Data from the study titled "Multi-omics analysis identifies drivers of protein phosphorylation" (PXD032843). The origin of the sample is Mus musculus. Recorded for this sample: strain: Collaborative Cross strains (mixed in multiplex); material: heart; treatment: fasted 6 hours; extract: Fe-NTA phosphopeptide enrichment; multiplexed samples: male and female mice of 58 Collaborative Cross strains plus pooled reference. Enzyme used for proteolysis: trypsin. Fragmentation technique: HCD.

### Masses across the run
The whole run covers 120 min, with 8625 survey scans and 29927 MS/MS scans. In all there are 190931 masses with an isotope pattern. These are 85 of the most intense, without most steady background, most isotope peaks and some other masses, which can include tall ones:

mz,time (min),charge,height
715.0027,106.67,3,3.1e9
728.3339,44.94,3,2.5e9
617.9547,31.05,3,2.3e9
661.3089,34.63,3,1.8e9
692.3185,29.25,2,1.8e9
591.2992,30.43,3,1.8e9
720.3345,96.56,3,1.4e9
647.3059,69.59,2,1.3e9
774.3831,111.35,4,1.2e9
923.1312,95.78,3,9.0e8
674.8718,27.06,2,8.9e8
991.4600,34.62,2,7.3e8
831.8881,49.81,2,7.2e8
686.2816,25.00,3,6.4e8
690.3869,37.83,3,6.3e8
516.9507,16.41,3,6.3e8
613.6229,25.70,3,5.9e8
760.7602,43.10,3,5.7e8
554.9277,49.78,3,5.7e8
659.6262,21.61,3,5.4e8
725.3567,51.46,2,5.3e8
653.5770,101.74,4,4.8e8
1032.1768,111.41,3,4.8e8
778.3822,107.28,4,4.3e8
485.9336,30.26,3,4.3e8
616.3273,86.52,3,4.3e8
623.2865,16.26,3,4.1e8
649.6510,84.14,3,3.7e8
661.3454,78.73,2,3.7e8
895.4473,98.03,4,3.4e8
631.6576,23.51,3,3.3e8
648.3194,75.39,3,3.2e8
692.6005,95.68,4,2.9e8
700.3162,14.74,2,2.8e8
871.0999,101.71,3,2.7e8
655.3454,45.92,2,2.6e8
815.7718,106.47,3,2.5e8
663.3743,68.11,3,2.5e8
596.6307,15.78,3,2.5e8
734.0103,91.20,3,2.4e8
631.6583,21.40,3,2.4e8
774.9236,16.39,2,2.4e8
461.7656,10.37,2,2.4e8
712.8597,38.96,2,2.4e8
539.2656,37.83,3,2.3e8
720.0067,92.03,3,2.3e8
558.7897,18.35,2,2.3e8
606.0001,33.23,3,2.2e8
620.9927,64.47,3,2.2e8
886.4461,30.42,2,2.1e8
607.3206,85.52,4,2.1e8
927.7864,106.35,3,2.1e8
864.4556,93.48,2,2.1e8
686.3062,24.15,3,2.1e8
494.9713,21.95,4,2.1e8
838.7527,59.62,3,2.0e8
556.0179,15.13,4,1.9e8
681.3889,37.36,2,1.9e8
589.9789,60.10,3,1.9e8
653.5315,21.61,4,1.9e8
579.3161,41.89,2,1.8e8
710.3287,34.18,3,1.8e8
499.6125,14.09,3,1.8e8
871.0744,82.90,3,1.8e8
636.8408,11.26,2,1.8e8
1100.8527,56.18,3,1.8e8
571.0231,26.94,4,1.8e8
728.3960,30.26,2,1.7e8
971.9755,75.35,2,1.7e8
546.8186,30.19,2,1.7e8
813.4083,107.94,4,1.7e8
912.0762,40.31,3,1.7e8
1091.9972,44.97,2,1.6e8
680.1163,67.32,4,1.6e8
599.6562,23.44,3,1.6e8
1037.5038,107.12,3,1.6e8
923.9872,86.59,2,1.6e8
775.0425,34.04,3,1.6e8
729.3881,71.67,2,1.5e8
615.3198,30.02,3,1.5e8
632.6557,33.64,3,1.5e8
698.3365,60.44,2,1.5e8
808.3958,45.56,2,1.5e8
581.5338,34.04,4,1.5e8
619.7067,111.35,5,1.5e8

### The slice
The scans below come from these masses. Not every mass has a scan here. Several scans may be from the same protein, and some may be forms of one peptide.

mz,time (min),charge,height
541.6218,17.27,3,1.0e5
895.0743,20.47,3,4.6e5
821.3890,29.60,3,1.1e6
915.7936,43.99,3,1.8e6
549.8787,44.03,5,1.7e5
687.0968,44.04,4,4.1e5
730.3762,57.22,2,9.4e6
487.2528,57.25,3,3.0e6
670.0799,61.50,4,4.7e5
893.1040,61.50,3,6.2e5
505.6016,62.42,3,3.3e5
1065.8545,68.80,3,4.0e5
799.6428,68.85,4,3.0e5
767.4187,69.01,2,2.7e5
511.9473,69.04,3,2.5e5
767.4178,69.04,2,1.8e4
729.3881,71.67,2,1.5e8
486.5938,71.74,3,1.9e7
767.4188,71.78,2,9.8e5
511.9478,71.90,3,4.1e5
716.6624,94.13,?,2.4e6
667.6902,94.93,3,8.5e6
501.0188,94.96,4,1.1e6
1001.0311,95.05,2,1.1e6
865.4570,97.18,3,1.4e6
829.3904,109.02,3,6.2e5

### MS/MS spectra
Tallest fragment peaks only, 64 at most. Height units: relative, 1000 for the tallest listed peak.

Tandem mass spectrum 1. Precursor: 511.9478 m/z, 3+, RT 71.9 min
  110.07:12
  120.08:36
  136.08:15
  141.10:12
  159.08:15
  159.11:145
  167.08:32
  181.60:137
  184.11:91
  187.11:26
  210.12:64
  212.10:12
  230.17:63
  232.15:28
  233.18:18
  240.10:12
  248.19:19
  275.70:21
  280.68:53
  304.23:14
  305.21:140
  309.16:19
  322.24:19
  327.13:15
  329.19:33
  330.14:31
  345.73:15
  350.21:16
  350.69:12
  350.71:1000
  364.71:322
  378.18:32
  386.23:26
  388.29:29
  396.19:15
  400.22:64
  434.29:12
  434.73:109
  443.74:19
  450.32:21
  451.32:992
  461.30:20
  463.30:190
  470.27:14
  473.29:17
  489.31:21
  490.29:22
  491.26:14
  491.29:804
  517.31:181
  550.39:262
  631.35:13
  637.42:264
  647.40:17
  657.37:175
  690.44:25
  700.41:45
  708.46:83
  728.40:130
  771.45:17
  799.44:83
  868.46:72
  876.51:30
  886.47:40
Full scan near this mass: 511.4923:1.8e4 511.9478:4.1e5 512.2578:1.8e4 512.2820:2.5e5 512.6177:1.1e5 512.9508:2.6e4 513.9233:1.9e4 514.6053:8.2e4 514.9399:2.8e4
Marked peaks:
451.32 y1 +K(+304.21)
550.39 y2 +V
275.70 y2(2+)
637.42 y3 +S
708.46 y4 +A
491.29 b1 +(+304.21)-W
434.29 y1-NH3
690.44 y4-H2O
345.73 y4-H2O(2+)
473.29 y7-H3PO4(2+)
657.37 b3-H3PO4
728.40 b4-H3PO4
799.44 b5-H3PO4
886.47 b6-H3PO4
463.30 a1
159.08 AS internal
159.11 SV-CO internal
187.11 SV internal
305.21 intact tag
Proposed sequence: (+304.21)-WPS(+79.97)AASVK(+304.21), 0.99
Protein: Ras-interacting protein 1 (Rasip1, Q3U0S6)

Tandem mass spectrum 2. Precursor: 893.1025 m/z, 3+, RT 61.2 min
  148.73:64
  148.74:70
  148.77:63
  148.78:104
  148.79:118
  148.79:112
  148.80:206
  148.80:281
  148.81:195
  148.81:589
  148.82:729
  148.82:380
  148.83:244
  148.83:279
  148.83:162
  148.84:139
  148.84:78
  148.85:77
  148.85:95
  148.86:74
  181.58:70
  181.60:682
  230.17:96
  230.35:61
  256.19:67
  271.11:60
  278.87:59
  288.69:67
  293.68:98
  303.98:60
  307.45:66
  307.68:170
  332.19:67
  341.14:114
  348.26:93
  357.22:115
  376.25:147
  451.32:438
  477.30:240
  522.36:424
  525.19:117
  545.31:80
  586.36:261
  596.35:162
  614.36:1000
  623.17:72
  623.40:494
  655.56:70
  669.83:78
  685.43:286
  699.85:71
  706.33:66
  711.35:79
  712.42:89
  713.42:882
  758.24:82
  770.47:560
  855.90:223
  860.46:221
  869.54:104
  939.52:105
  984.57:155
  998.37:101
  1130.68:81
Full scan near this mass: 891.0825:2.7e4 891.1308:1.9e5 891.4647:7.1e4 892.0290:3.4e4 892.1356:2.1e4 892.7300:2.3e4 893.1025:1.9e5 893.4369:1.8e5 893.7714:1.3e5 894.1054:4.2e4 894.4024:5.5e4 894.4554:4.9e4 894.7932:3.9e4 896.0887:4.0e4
Marked peaks:
451.32 y1 +K(+304.21)
522.36 y2 +A
623.40 y3 +T
770.47 y4 +F
869.54 y5 +V
984.57 y6 +D
376.25 b1 +(+304.21)-A
477.30 b2 +T
614.36 b3 +H
307.68 b3(2+)
713.42 b4 +V
357.22 b4(2+)
939.52 b6 +PE
596.35 b3-H2O
669.83 b10-H3PO4(2+)
855.90 b13-H3PO4(2+)
348.26 a1
586.36 a3
685.43 a4
341.14 PEN internal
623.17 PENS(+79.97)D internal
Proposed sequence: (+304.21)-ATHVPENS(+79.97)DTEQDVFTAK(+304.21), 0.70 or (+304.21)-ATHVPENSDT(+79.97)EQDVFTAK(+304.21), 0.30
Localization is not certain.
Protein: Zinc finger protein 106 (Znf106, O88466)

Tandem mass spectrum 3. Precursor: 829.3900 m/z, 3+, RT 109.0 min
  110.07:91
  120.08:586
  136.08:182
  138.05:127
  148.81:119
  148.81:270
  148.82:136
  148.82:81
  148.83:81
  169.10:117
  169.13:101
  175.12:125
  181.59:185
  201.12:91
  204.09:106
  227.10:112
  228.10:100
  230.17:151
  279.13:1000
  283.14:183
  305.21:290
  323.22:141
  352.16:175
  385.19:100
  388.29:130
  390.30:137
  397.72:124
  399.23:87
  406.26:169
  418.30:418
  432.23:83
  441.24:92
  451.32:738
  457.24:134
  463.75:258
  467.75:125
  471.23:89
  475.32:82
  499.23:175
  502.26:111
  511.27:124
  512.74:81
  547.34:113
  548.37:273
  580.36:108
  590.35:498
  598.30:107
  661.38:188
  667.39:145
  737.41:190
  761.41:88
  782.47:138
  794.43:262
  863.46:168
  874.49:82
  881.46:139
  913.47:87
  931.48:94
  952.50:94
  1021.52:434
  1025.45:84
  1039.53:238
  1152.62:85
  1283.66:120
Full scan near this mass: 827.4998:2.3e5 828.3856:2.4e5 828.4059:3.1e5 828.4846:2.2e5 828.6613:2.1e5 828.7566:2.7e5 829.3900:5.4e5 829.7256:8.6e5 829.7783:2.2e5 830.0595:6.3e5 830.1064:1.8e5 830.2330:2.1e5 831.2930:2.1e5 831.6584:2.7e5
Marked peaks:
279.13 y2 +PY
418.30 b1 +(+304.21)-L
475.32 b2 +G
590.35 b3 +D
737.41 b4 +F
794.43 b5 +G
881.46 b6 +S
952.50 b7 +A
1039.53 b8 +S
1152.62 b9 +I
1283.66 b10 +M
863.46 b6-H2O
1021.52 b8-H2O
390.30 a1
169.10 AP internal
201.12 SI internal
283.14 PAN internal
120.08 imm(F)
136.08 imm(Y)
305.21 intact tag
Proposed sequence: (+304.21)-LGDFGSASIMAPANSFVGT(+79.97)PY, 0.50 or (+304.21)-LGDFGSASIMAPANS(+79.97)FVGTPY, 0.45
Localization is not certain.
Protein: Isoform 2 of Serine/threonine-protein kinase TAO2 (Taok2, Q6ZQ29-2) (or a close relative)

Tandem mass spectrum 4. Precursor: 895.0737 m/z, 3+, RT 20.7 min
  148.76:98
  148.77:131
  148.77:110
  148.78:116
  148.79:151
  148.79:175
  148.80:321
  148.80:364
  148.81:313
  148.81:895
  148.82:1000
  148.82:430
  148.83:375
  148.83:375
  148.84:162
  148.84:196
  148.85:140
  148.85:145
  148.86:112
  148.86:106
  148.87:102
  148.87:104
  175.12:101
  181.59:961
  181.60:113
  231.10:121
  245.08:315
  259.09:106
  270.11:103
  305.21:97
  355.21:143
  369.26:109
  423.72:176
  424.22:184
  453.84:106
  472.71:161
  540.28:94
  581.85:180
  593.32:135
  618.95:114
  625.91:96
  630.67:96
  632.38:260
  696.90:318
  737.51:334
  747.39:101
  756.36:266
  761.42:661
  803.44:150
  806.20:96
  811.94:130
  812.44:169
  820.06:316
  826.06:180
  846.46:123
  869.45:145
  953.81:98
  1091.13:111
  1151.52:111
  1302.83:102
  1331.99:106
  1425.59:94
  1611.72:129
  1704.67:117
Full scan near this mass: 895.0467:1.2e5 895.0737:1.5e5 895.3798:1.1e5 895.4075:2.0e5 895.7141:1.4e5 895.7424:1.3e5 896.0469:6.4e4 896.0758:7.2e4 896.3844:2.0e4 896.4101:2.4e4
Marked peaks:
737.51 b1 +(+304.21)-K(+304.21)
369.26 b1(2+)
581.85 b5(2+)
632.38 b6(2+) +T
696.90 b7(2+) +E
761.42 b8(2+) +E
811.94 b9(2+) +T
245.08 y2-H2O
846.46 b10-H3PO4(2+)
305.21 intact tag
812.44 b9(2+) isotope
Proposed sequence: (+304.21)-K(+304.21)PAQETEETS(+79.97)SQESAEED, 0.45 or (+304.21)-K(+304.21)PAQETEETSSQES(+79.97)AEED, 0.25 or (+304.21)-K(+304.21)PAQETEETSS(+79.97)QESAEED, 0.10
Localization is not certain.
Protein: High mobility group protein HMGI-C (Hmga2, P52927)

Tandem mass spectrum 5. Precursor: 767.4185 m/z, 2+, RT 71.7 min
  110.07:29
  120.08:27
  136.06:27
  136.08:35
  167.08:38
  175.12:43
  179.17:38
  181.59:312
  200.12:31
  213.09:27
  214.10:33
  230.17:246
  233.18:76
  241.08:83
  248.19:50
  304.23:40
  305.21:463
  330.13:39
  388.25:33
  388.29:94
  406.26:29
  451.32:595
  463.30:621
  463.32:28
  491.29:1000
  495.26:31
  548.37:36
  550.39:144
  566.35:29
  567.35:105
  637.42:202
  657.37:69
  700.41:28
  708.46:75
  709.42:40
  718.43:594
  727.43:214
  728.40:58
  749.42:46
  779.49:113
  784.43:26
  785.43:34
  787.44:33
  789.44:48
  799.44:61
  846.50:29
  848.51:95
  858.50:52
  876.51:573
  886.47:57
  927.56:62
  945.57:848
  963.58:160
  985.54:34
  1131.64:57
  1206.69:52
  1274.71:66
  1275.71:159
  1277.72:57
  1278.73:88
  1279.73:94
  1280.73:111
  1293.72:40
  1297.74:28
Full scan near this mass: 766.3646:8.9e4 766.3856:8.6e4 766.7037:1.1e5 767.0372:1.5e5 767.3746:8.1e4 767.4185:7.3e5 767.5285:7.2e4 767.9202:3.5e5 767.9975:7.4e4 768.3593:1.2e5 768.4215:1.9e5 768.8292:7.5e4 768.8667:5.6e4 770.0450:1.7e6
Same neutral mass as scan 1, at another charge and at about the same time. The peaks in common include scan 1's b1, y1, y2, y3 and y4.
Marked peaks:
451.32 y1 +K(+304.21)
550.39 y2 +V
637.42 y3 +S
708.46 y4 +A
779.49 y5 +A
491.29 b1 +(+304.21)-W
848.51 y6-H3PO4
945.57 y7-H3PO4
657.37 b3-H3PO4
728.40 b4-H3PO4
799.44 b5-H3PO4
886.47 b6-H3PO4
985.54 b7-H3PO4
463.30 a1
718.43 precursor-H3PO4(2+)
305.21 intact tag
Proposed sequence: (+304.21)-WPS(+79.97)AASVK(+304.21), 0.99
Protein: Ras-interacting protein 1 (Rasip1, Q3U0S6)

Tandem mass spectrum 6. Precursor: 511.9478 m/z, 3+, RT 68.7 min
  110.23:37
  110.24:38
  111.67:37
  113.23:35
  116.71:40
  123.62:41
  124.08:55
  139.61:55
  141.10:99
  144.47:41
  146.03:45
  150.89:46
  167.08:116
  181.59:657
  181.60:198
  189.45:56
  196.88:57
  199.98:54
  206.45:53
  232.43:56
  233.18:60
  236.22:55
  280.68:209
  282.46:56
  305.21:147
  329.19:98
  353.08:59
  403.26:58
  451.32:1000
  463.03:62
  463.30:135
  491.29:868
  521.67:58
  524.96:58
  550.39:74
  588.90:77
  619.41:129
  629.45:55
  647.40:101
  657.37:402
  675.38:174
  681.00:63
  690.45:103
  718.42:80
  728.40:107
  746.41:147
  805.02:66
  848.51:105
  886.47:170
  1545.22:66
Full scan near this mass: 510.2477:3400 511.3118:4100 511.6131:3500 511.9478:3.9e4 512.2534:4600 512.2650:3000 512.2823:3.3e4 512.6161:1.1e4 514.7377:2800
Same precursor as scan 1, but 3 min earlier. A modification may sit on another residue here, which would move the fragments between the two sites. Shared peaks include scan 1's b1, y1 and y2.
Marked peaks:
451.32 y1 +K(+304.21)
550.39 y2 +V
491.29 b1 +(+304.21)-W
675.38 b3 +PS
746.41 b4 +A
619.41 y3-H3PO4
690.45 y4-H3PO4
848.51 y6-H3PO4
657.37 b3-H2O
728.40 b4-H2O
886.47 b6-H3PO4
463.30 a1
718.42 a4
305.21 intact tag
Proposed sequence: (+304.21)-WPSAAS(+79.97)VK(+304.21), 0.99
Protein: Ras-interacting protein 1 (Rasip1, Q3U0S6)

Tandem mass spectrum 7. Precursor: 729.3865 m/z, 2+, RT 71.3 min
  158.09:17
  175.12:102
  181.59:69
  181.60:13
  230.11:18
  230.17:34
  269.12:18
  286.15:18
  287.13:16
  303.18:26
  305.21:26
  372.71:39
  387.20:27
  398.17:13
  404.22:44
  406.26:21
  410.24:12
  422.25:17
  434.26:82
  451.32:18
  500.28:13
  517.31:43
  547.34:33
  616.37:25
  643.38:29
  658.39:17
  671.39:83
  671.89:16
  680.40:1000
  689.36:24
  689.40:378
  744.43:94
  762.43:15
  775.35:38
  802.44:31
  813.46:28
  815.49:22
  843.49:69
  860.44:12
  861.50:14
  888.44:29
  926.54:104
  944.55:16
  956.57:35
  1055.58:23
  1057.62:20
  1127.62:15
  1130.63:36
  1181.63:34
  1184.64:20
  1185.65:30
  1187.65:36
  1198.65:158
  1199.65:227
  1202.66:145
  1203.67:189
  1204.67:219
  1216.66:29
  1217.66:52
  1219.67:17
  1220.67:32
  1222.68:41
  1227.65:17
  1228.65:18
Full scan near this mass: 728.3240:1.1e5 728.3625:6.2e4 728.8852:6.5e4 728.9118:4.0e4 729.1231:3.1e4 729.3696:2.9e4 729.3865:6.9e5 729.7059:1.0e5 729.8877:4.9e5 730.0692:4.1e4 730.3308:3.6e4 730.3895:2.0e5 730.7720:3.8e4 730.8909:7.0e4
Marked peaks:
175.12 y1 +R
303.18 y2 +Q
404.22 y3 +T
517.31 y4 +L
434.26 b1 +(+304.21)-E
547.34 b2 +L
158.09 y1-NH3
286.15 y2-NH3
387.20 y3-NH3
500.28 y4-NH3
813.46 y7-H3PO4
926.54 y8-H3PO4
616.37 b3-H3PO4
843.49 b5-H3PO4
956.57 b6-H3PO4
1057.62 b7-H3PO4
406.26 a1
680.40 precursor-H3PO4(2+)
230.11 TQ internal
305.21 intact tag
Proposed sequence: (+304.21)-ELS(+79.97)QVLTQR, 0.99
Protein: F-actin-capping protein subunit beta (Capzb, P47757)

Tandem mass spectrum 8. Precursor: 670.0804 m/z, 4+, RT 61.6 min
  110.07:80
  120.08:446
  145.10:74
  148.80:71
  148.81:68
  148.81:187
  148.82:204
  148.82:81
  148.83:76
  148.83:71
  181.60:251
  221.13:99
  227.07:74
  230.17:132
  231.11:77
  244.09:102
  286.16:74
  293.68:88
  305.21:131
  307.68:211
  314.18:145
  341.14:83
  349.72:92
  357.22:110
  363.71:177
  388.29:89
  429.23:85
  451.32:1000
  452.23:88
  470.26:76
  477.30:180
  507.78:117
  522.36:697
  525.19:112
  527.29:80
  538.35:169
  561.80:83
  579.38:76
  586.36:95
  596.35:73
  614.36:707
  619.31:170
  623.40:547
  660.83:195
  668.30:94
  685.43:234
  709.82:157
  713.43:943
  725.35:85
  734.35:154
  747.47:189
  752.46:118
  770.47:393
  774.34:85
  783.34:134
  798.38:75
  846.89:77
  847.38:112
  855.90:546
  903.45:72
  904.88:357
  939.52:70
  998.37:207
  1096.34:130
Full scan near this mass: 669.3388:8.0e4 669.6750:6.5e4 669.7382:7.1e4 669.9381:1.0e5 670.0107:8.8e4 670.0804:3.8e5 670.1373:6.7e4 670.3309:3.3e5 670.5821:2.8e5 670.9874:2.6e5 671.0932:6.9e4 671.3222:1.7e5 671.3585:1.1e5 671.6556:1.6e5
Marked peaks:
451.32 y1 +K(+304.21)
522.36 y2 +A
623.40 y3 +T
770.47 y4 +F
477.30 b2 +(+304.21)-AT
614.36 b3 +H
307.68 b3(2+)
713.43 b4 +V
357.22 b4(2+)
939.52 b6 +PE
470.26 b6(2+)
527.29 b7(2+) +N
668.30 b9(2+) +S(+79.97)D
783.34 b11(2+) +TE
847.38 b12(2+) +Q
904.88 b13(2+) +D
752.46 y4-H2O
596.35 b3-H2O
561.80 b8-H3PO4(2+)
619.31 b9-H3PO4(2+)
709.82 b10-H2O(2+)
774.34 b11-H2O(2+)
798.38 b12-H3PO4(2+)
855.90 b13-H3PO4(2+)
586.36 a3
685.43 a4
244.09 EN internal
341.14 PEN internal
110.07 imm(H)
120.08 imm(F)
305.21 intact tag
Proposed sequence: (+304.21)-ATHVPENS(+79.97)DTEQDVFTAK(+304.21), 0.99
Protein: Zinc finger protein 106 (Znf106, O88466)

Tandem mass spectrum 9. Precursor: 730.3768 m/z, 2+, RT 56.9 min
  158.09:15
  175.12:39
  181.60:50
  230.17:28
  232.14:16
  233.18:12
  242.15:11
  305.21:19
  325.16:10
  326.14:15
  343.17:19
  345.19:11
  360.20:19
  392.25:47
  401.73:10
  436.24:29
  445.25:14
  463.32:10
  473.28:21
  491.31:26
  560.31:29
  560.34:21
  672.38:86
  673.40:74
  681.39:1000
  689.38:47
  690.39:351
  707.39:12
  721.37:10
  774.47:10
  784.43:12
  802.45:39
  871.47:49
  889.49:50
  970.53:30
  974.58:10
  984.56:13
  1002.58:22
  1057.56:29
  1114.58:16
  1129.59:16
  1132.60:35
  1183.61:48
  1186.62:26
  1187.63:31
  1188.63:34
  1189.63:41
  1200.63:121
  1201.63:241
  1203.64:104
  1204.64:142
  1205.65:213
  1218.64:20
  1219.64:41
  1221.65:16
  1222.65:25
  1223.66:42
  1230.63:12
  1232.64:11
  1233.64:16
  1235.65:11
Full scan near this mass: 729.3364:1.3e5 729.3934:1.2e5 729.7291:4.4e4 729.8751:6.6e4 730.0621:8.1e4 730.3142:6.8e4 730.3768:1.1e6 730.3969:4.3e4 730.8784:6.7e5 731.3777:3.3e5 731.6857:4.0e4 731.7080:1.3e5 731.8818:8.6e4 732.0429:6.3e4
Marked peaks:
175.12 y1 +R
232.14 y2 +G
360.20 y3 +Q
473.28 y4 +L
560.31 y5 +S
673.40 y6 +L
802.45 y7 +E
392.25 b1 +(+304.21)-S
491.31 b2 +V
158.09 y1-NH3
343.17 y3-NH3
784.43 y7-H2O
970.53 y9-H3PO4
560.34 b3-H3PO4
689.38 b4-H3PO4
889.49 b6-H3PO4
1002.58 b7-H3PO4
463.32 a2
681.39 precursor-H3PO4(2+)
721.37 precursor-H2O(2+)
242.15 LQ internal
305.21 intact tag
Proposed sequence: (+304.21)-SVS(+79.97)ELSLQGR, 0.99
Protein: Ras-interacting protein 1 (Rasip1, Q3U0S6)

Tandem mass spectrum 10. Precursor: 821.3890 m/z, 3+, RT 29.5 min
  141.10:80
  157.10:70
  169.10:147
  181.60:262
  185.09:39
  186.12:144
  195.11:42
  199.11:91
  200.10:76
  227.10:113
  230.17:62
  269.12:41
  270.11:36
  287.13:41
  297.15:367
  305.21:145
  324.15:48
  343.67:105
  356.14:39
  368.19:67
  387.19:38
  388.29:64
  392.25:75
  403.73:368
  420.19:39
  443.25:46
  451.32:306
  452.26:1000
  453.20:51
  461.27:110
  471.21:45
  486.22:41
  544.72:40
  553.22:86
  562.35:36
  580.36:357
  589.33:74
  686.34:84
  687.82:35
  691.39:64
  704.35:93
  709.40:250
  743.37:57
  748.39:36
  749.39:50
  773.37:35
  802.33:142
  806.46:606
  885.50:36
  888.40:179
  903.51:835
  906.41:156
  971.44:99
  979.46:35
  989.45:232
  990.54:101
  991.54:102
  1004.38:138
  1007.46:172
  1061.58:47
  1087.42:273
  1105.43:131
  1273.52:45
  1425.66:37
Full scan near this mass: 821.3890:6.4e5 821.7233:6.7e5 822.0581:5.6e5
Marked peaks:
451.32 y1 +K(+304.21)
580.36 y2 +E
709.40 y3 +E
806.46 y4 +P
403.73 y4(2+)
903.51 y5 +P
452.26 y5(2+)
990.54 y6 +S
1061.58 y7 +A
392.25 b1 +(+304.21)-S
802.33 b4 +S(+79.97)QD
1004.38 b6 +SD
1105.43 b7 +T
1273.52 b9 +PA
562.35 y2-H2O
691.39 y3-H2O
885.50 y5-H2O
443.25 y5-H2O(2+)
461.27 b2-H3PO4
589.33 b3-H3PO4
704.35 b4-H3PO4
906.41 b6-H3PO4
1007.46 b7-H3PO4
1087.42 b7-H2O
141.10 PA-CO internal
157.10 SP-CO internal
169.10 PA internal
185.09 SP internal
195.11 PP internal
199.11 TP internal
200.10 AQ internal
227.10 PE internal
269.12 QAS-H2O internal
287.13 QAS internal
297.15 PAQ internal
324.15 PPE internal
356.14 PEE internal
368.19 PAQA internal
453.20 PPEE internal
305.21 intact tag
991.54 y6 isotope
Proposed sequence: (+304.21)-SS(+79.97)QDSDTPAQASPPEEK(+304.21), 0.98
Protein: Rho GTPase-activating protein 27 (Arhgap27, A2AB59)

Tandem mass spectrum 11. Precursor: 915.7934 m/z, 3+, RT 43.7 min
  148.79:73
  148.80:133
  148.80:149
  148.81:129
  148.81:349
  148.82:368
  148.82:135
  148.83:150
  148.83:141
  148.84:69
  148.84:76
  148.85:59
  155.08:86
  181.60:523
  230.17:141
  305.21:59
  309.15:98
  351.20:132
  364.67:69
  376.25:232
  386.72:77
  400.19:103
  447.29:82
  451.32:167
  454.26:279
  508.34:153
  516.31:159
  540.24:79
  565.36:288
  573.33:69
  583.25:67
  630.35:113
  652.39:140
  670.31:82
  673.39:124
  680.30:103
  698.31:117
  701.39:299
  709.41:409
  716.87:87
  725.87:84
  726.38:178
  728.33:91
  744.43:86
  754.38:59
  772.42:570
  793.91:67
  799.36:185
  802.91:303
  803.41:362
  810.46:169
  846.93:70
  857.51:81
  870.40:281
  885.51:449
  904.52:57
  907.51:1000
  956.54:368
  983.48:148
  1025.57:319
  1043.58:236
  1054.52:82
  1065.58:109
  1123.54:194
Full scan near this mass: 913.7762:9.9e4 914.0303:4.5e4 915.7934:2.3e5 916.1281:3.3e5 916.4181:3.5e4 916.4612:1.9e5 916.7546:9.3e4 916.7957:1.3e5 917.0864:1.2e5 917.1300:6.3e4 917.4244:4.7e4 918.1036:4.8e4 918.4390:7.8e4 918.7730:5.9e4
Marked peaks:
451.32 y1 +K(+304.21)
508.34 y2 +G
565.36 y3 +G
652.39 y4 +S
709.41 y5 +G
810.46 y6 +T
907.51 y7 +P
454.26 y7(2+)
1065.58 y9 +GT
725.87 y14(2+)
754.38 y15(2+) +G
802.91 y16(2+) +P
376.25 b1 +(+304.21)-A
447.29 b2 +A
728.33 b5 +S(+79.97)GG
799.36 b6 +A
870.40 b7 +A
983.48 b8 +L
1054.52 b9 +A
716.87 y14-H2O(2+)
793.91 y16-H2O(2+)
516.31 b3-H3PO4
573.33 b4-H3PO4
630.35 b5-H3PO4
701.39 b6-H3PO4
772.42 b7-H3PO4
885.51 b8-H3PO4
956.54 b9-H3PO4
1043.58 b10-H3PO4
1123.54 b10-H2O
155.08 PG internal
309.15 PGPG internal
305.21 intact tag
803.41 y16(2+) isotope
Proposed sequence: (+304.21)-AAS(+79.97)GGAALASPGPGSGSGTPTGSGGK(+304.21), 0.99
Protein: Ras-interacting protein 1 (Rasip1, Q3U0S6)

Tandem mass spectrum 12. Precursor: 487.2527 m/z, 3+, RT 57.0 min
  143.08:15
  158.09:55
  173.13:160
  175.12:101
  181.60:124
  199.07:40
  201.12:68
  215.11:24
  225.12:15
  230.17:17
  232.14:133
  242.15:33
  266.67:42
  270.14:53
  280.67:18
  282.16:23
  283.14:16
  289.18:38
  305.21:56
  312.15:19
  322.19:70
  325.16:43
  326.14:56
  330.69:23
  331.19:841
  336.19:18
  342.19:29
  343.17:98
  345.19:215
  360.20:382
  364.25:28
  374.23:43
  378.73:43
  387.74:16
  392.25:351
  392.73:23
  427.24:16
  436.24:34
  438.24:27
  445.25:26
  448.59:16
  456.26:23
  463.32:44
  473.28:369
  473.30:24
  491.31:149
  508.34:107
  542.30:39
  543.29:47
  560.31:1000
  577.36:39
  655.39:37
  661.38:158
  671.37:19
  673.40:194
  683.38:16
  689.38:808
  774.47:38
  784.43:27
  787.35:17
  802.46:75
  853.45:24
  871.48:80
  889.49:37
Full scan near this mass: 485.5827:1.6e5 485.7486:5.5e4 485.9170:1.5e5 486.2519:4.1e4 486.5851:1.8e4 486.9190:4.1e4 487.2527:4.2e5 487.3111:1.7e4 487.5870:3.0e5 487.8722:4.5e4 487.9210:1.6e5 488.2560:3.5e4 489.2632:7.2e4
The same neutral mass as scan 9, at another charge and at about the same time. Shared peaks include that scan's b1, b2, y1, y2, y3, y4, y5 and y6.
Marked peaks:
175.12 y1 +R
232.14 y2 +G
360.20 y3 +Q
473.28 y4 +L
560.31 y5 +S
673.40 y6 +L
392.25 b1 +(+304.21)-S
491.31 b2 +V
787.35 b4 +S(+79.97)E
158.09 y1-NH3
215.11 y2-NH3
342.19 y3-H2O
343.17 y3-NH3
456.26 y4-NH3
542.30 y5-H2O
543.29 y5-NH3
655.39 y6-H2O
784.43 y7-H2O
473.30 b2-H2O
689.38 b4-H3PO4
802.46 b5-H3PO4
889.49 b6-H3PO4
364.25 a1
463.32 a2
173.13 LS-CO internal
201.12 LS internal
242.15 LQ internal
305.21 intact tag
Proposed sequence: (+304.21)-SVS(+79.97)ELSLQGR, 0.99
Protein: Ras-interacting protein 1 (Rasip1, Q3U0S6)

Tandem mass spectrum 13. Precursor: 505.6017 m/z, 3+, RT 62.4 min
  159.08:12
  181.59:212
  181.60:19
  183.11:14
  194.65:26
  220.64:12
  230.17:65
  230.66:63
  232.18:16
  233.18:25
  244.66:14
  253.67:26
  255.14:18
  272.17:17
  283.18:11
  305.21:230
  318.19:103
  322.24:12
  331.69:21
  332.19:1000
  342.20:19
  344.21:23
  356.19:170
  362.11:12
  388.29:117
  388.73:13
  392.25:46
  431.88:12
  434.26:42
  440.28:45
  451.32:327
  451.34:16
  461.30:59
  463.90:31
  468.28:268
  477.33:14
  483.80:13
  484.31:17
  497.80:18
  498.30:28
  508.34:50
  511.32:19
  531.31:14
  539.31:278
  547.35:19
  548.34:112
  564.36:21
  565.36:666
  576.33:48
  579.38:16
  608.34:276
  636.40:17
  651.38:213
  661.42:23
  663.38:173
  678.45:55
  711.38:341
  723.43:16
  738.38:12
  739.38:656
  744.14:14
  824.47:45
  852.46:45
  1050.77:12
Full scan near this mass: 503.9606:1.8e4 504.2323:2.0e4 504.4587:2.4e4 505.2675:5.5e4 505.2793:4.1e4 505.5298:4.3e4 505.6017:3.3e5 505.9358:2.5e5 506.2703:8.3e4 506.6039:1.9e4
Marked peaks:
451.32 y1 +K(+304.21)
565.36 y2 +N
283.18 y2(2+)
678.45 y3 +I
468.28 b1 +(+304.21)-Y
539.31 b2 +A
547.35 y2-H2O
548.34 y2-NH3
661.42 y3-NH3
608.34 b3-H3PO4
739.38 b4-H3PO4
852.46 b5-H3PO4
440.28 a1
511.32 a2
305.21 intact tag
Proposed sequence: (+304.21)-YAS(+79.97)MINK(+304.21), 0.90
Protein: NADH dehydrogenase [ubiquinone] 1 alpha subcomplex subunit 3 (Ndufa3, Q9CQ91)

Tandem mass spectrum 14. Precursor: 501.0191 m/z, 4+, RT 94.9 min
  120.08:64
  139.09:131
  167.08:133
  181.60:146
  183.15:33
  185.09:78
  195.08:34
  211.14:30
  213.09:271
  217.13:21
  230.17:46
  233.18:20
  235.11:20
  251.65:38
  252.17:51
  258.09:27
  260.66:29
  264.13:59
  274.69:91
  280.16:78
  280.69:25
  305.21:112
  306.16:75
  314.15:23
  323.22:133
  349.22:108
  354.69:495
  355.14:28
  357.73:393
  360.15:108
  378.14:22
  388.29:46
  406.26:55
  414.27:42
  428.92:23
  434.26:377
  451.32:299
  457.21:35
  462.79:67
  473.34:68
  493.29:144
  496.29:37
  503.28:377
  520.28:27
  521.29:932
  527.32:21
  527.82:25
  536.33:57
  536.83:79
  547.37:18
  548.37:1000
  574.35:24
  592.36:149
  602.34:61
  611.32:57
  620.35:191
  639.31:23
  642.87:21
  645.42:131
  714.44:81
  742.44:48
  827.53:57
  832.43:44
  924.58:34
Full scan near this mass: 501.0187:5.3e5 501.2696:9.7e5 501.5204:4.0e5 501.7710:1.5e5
Marked peaks:
451.32 y1 +K(+304.21)
548.37 y2 +P
274.69 y2(2+)
645.42 y3 +P
323.22 y3(2+)
434.26 b1 +(+304.21)-E
521.29 b2 +S
620.35 b3 +V
832.43 b5 +PD
714.44 y4-H3PO4
357.73 y4-H3PO4(2+)
827.53 y5-H3PO4
414.27 y5-H3PO4(2+)
924.58 y6-H3PO4
462.79 y6-H3PO4(2+)
536.33 y7-H3PO4(2+)
503.28 b2-H2O
602.34 b3-H2O
406.26 a1
493.29 a2
592.36 a3
183.15 PL-CO internal
185.09 PD-CO internal
211.14 PL internal
213.09 PD internal
360.15 PDF internal
378.14 PLS(+79.97) internal
457.21 PDFP internal
120.08 imm(F)
305.21 intact tag
Proposed sequence: (+304.21)-ESVPDFPLS(+79.97)PPK(+304.21), 0.99
Protein: Stathmin (Stmn1, P54227)

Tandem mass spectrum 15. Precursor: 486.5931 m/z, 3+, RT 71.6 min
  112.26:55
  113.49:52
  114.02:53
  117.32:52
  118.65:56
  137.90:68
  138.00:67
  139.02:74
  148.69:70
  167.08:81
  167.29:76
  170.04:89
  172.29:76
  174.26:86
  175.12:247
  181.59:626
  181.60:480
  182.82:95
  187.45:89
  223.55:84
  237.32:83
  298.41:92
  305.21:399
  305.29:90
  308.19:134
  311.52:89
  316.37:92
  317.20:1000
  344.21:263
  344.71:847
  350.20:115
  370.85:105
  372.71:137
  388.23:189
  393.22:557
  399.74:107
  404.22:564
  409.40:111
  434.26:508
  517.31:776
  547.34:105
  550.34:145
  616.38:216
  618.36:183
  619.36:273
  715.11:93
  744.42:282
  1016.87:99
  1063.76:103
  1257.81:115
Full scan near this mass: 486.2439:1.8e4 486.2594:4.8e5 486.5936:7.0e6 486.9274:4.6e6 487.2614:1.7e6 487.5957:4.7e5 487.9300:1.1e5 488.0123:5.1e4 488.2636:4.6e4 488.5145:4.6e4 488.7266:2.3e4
The same neutral mass as scan 7, at another charge and at about the same time. Shared peaks include that scan's b1, b2, y1, y3 and y4.
Marked peaks:
175.12 y1 +R
404.22 y3 +TQ
517.31 y4 +L
616.38 y5 +V
434.26 b1 +(+304.21)-E
547.34 b2 +L
305.21 intact tag
Proposed sequence: (+304.21)-ELS(+79.97)QVLTQR, 0.95
Protein: F-actin-capping protein subunit beta (Capzb, P47757)

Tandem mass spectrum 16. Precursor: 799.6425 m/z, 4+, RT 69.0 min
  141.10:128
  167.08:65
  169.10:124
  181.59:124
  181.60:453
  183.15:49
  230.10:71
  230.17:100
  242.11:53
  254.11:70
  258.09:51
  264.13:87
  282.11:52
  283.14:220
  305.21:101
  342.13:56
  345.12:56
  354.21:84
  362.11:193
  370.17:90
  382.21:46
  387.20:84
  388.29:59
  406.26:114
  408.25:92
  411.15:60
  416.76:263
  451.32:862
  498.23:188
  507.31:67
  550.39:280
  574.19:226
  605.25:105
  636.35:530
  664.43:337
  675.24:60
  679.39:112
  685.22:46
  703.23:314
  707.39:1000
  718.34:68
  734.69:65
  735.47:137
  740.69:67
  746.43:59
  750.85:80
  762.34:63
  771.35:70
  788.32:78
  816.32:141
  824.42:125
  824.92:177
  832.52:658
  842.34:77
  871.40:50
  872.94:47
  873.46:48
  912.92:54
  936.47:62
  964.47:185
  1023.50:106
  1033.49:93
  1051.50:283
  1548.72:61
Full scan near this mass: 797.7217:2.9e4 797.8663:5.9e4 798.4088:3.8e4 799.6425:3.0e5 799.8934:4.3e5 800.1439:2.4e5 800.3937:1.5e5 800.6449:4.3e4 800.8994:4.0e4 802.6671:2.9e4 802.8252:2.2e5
Marked peaks:
451.32 y1 +K(+304.21)
550.39 y2 +V
664.43 y3 +N
735.47 y4 +A
832.52 y5 +P
416.76 y5(2+)
824.42 y12(2+)
406.26 b1 +(+304.21)-T
507.31 b2 +T
636.35 b3 +E
707.39 b4 +A
964.47 b6 +PC(+57.02)
1051.50 b7 +S
1548.72 b12
408.25 y5-NH3(2+)
1033.49 b7-H2O
679.39 a4
936.47 a6
1023.50 a7
141.10 AP-CO internal
169.10 AP internal
230.10 PC(+57.02)-CO internal
242.11 SPG internal
258.09 PC(+57.02) internal
283.14 PAN internal
342.13 PDE internal
345.12 PC(+57.02)S internal
362.11 PPS(+79.97) internal
370.17 PGSQ internal
382.21 PANV internal
498.23 PGSQQ internal
574.19 PPS(+79.97)PD internal
703.23 PPS(+79.97)PDE internal
305.21 intact tag
824.92 y12(2+) isotope
Proposed sequence: (+304.21)-TTEAPC(+57.02)SPGSQQPPS(+79.97)PDELPANVK(+304.21), 0.98
Protein: Isoform 1 of Protein scribble homolog (Scrib, Q80U72-1)

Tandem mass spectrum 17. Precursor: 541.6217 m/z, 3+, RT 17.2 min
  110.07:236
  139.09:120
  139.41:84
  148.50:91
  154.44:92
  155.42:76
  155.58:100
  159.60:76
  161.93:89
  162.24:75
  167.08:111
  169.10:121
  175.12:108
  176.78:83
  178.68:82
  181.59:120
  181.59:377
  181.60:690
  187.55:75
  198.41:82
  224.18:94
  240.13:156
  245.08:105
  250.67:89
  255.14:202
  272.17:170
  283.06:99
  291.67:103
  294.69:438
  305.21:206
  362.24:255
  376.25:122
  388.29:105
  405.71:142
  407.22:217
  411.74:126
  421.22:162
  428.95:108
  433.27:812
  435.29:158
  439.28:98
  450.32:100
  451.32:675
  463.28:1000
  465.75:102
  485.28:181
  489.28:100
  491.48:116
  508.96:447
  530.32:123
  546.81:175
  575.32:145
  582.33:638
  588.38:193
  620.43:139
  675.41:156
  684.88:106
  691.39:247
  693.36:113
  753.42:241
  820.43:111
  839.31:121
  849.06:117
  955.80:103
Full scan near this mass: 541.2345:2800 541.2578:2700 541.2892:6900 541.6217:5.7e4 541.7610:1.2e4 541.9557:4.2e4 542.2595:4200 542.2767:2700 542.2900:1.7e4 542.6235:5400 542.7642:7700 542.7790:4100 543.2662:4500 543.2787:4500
Marked peaks:
451.32 y1 +K(+304.21)
588.38 y2 +H
294.69 y2(2+)
675.41 y3 +S
376.25 b1 +(+304.21)-A
433.27 b2 +G
530.32 b3 +P
546.81 y8-H3PO4(2+)
575.32 y9-H3PO4(2+)
753.42 b6-H3PO4
508.96 precursor-H3PO4(3+)
110.07 imm(H)
305.21 intact tag
Proposed sequence: (+304.21)-AGPPGS(+79.97)PSHK(+304.21), 0.98
Protein: Zinc finger protein 106 (Znf106, O88466)

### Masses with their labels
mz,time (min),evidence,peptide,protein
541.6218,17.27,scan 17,(+304.21)-AGPPGS(+79.97)PSHK(+304.21),Znf106
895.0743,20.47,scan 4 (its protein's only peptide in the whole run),(+304.21)-K(+304.21)PAQETEETS(+79.97)SQESAEED (site uncertain),Hmga2 (rests on one peptide)
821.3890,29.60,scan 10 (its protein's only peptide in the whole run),(+304.21)-SS(+79.97)QDSDTPAQASPPEEK(+304.21),Arhgap27 (rests on one peptide)
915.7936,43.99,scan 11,(+304.21)-AAS(+79.97)GGAALASPGPGSGSGTPTGSGGK(+304.21),Rasip1
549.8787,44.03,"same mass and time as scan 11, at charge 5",(+304.21)-AAS(+79.97)GGAALASPGPGSGSGTPTGSGGK(+304.21),Rasip1
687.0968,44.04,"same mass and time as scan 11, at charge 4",(+304.21)-AAS(+79.97)GGAALASPGPGSGSGTPTGSGGK(+304.21),Rasip1
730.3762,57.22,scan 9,(+304.21)-SVS(+79.97)ELSLQGR,Rasip1
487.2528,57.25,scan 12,(+304.21)-SVS(+79.97)ELSLQGR,Rasip1
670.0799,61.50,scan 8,(+304.21)-ATHVPENS(+79.97)DTEQDVFTAK(+304.21),Znf106
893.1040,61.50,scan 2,(+304.21)-ATHVPENS(+79.97)DTEQDVFTAK(+304.21) (site uncertain),Znf106
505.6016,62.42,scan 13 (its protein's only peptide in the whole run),(+304.21)-YAS(+79.97)MINK(+304.21),Ndufa3 (rests on one peptide)
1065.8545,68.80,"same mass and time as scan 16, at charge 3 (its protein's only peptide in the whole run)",(+304.21)-TTEAPC(+57.02)SPGSQQPPS(+79.97)PDELPANVK(+304.21),Scrib (rests on one peptide)
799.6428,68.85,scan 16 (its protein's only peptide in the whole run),(+304.21)-TTEAPC(+57.02)SPGSQQPPS(+79.97)PDELPANVK(+304.21),Scrib (rests on one peptide)
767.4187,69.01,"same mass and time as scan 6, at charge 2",(+304.21)-WPSAAS(+79.97)VK(+304.21),Rasip1
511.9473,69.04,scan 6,(+304.21)-WPSAAS(+79.97)VK(+304.21),Rasip1
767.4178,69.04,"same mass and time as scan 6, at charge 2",(+304.21)-WPSAAS(+79.97)VK(+304.21),Rasip1
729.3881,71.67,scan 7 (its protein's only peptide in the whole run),(+304.21)-ELS(+79.97)QVLTQR,Capzb (rests on one peptide)
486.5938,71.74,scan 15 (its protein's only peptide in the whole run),(+304.21)-ELS(+79.97)QVLTQR,Capzb (rests on one peptide)
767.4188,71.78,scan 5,(+304.21)-WPS(+79.97)AASVK(+304.21),Rasip1
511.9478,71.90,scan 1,(+304.21)-WPS(+79.97)AASVK(+304.21),Rasip1
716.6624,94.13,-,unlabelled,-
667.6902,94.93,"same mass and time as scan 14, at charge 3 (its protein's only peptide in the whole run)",(+304.21)-ESVPDFPLS(+79.97)PPK(+304.21),Stmn1 (rests on one peptide)
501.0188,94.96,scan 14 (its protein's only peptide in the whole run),(+304.21)-ESVPDFPLS(+79.97)PPK(+304.21),Stmn1 (rests on one peptide)
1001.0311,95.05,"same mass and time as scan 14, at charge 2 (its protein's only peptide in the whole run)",(+304.21)-ESVPDFPLS(+79.97)PPK(+304.21),Stmn1 (rests on one peptide)
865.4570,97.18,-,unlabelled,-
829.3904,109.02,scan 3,(+304.21)-LGDFGSASIMAPANSFVGT(+79.97)PY (site uncertain),Taok2 (or a close relative)

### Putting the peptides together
- Scans 1, 5, 6, 9, 11 and 12: 3 peptides of Ras-interacting protein 1 (Rasip1, Q3U0S6). These scans cover residues 39-46, 284-309 and 320-329 of its 961 residues.
- Scans 2, 8 and 17: 2 peptides of Zinc finger protein 106 (Znf106, O88466). These scans cover residues 426-435 and 1374-1391 of its 1888 residues.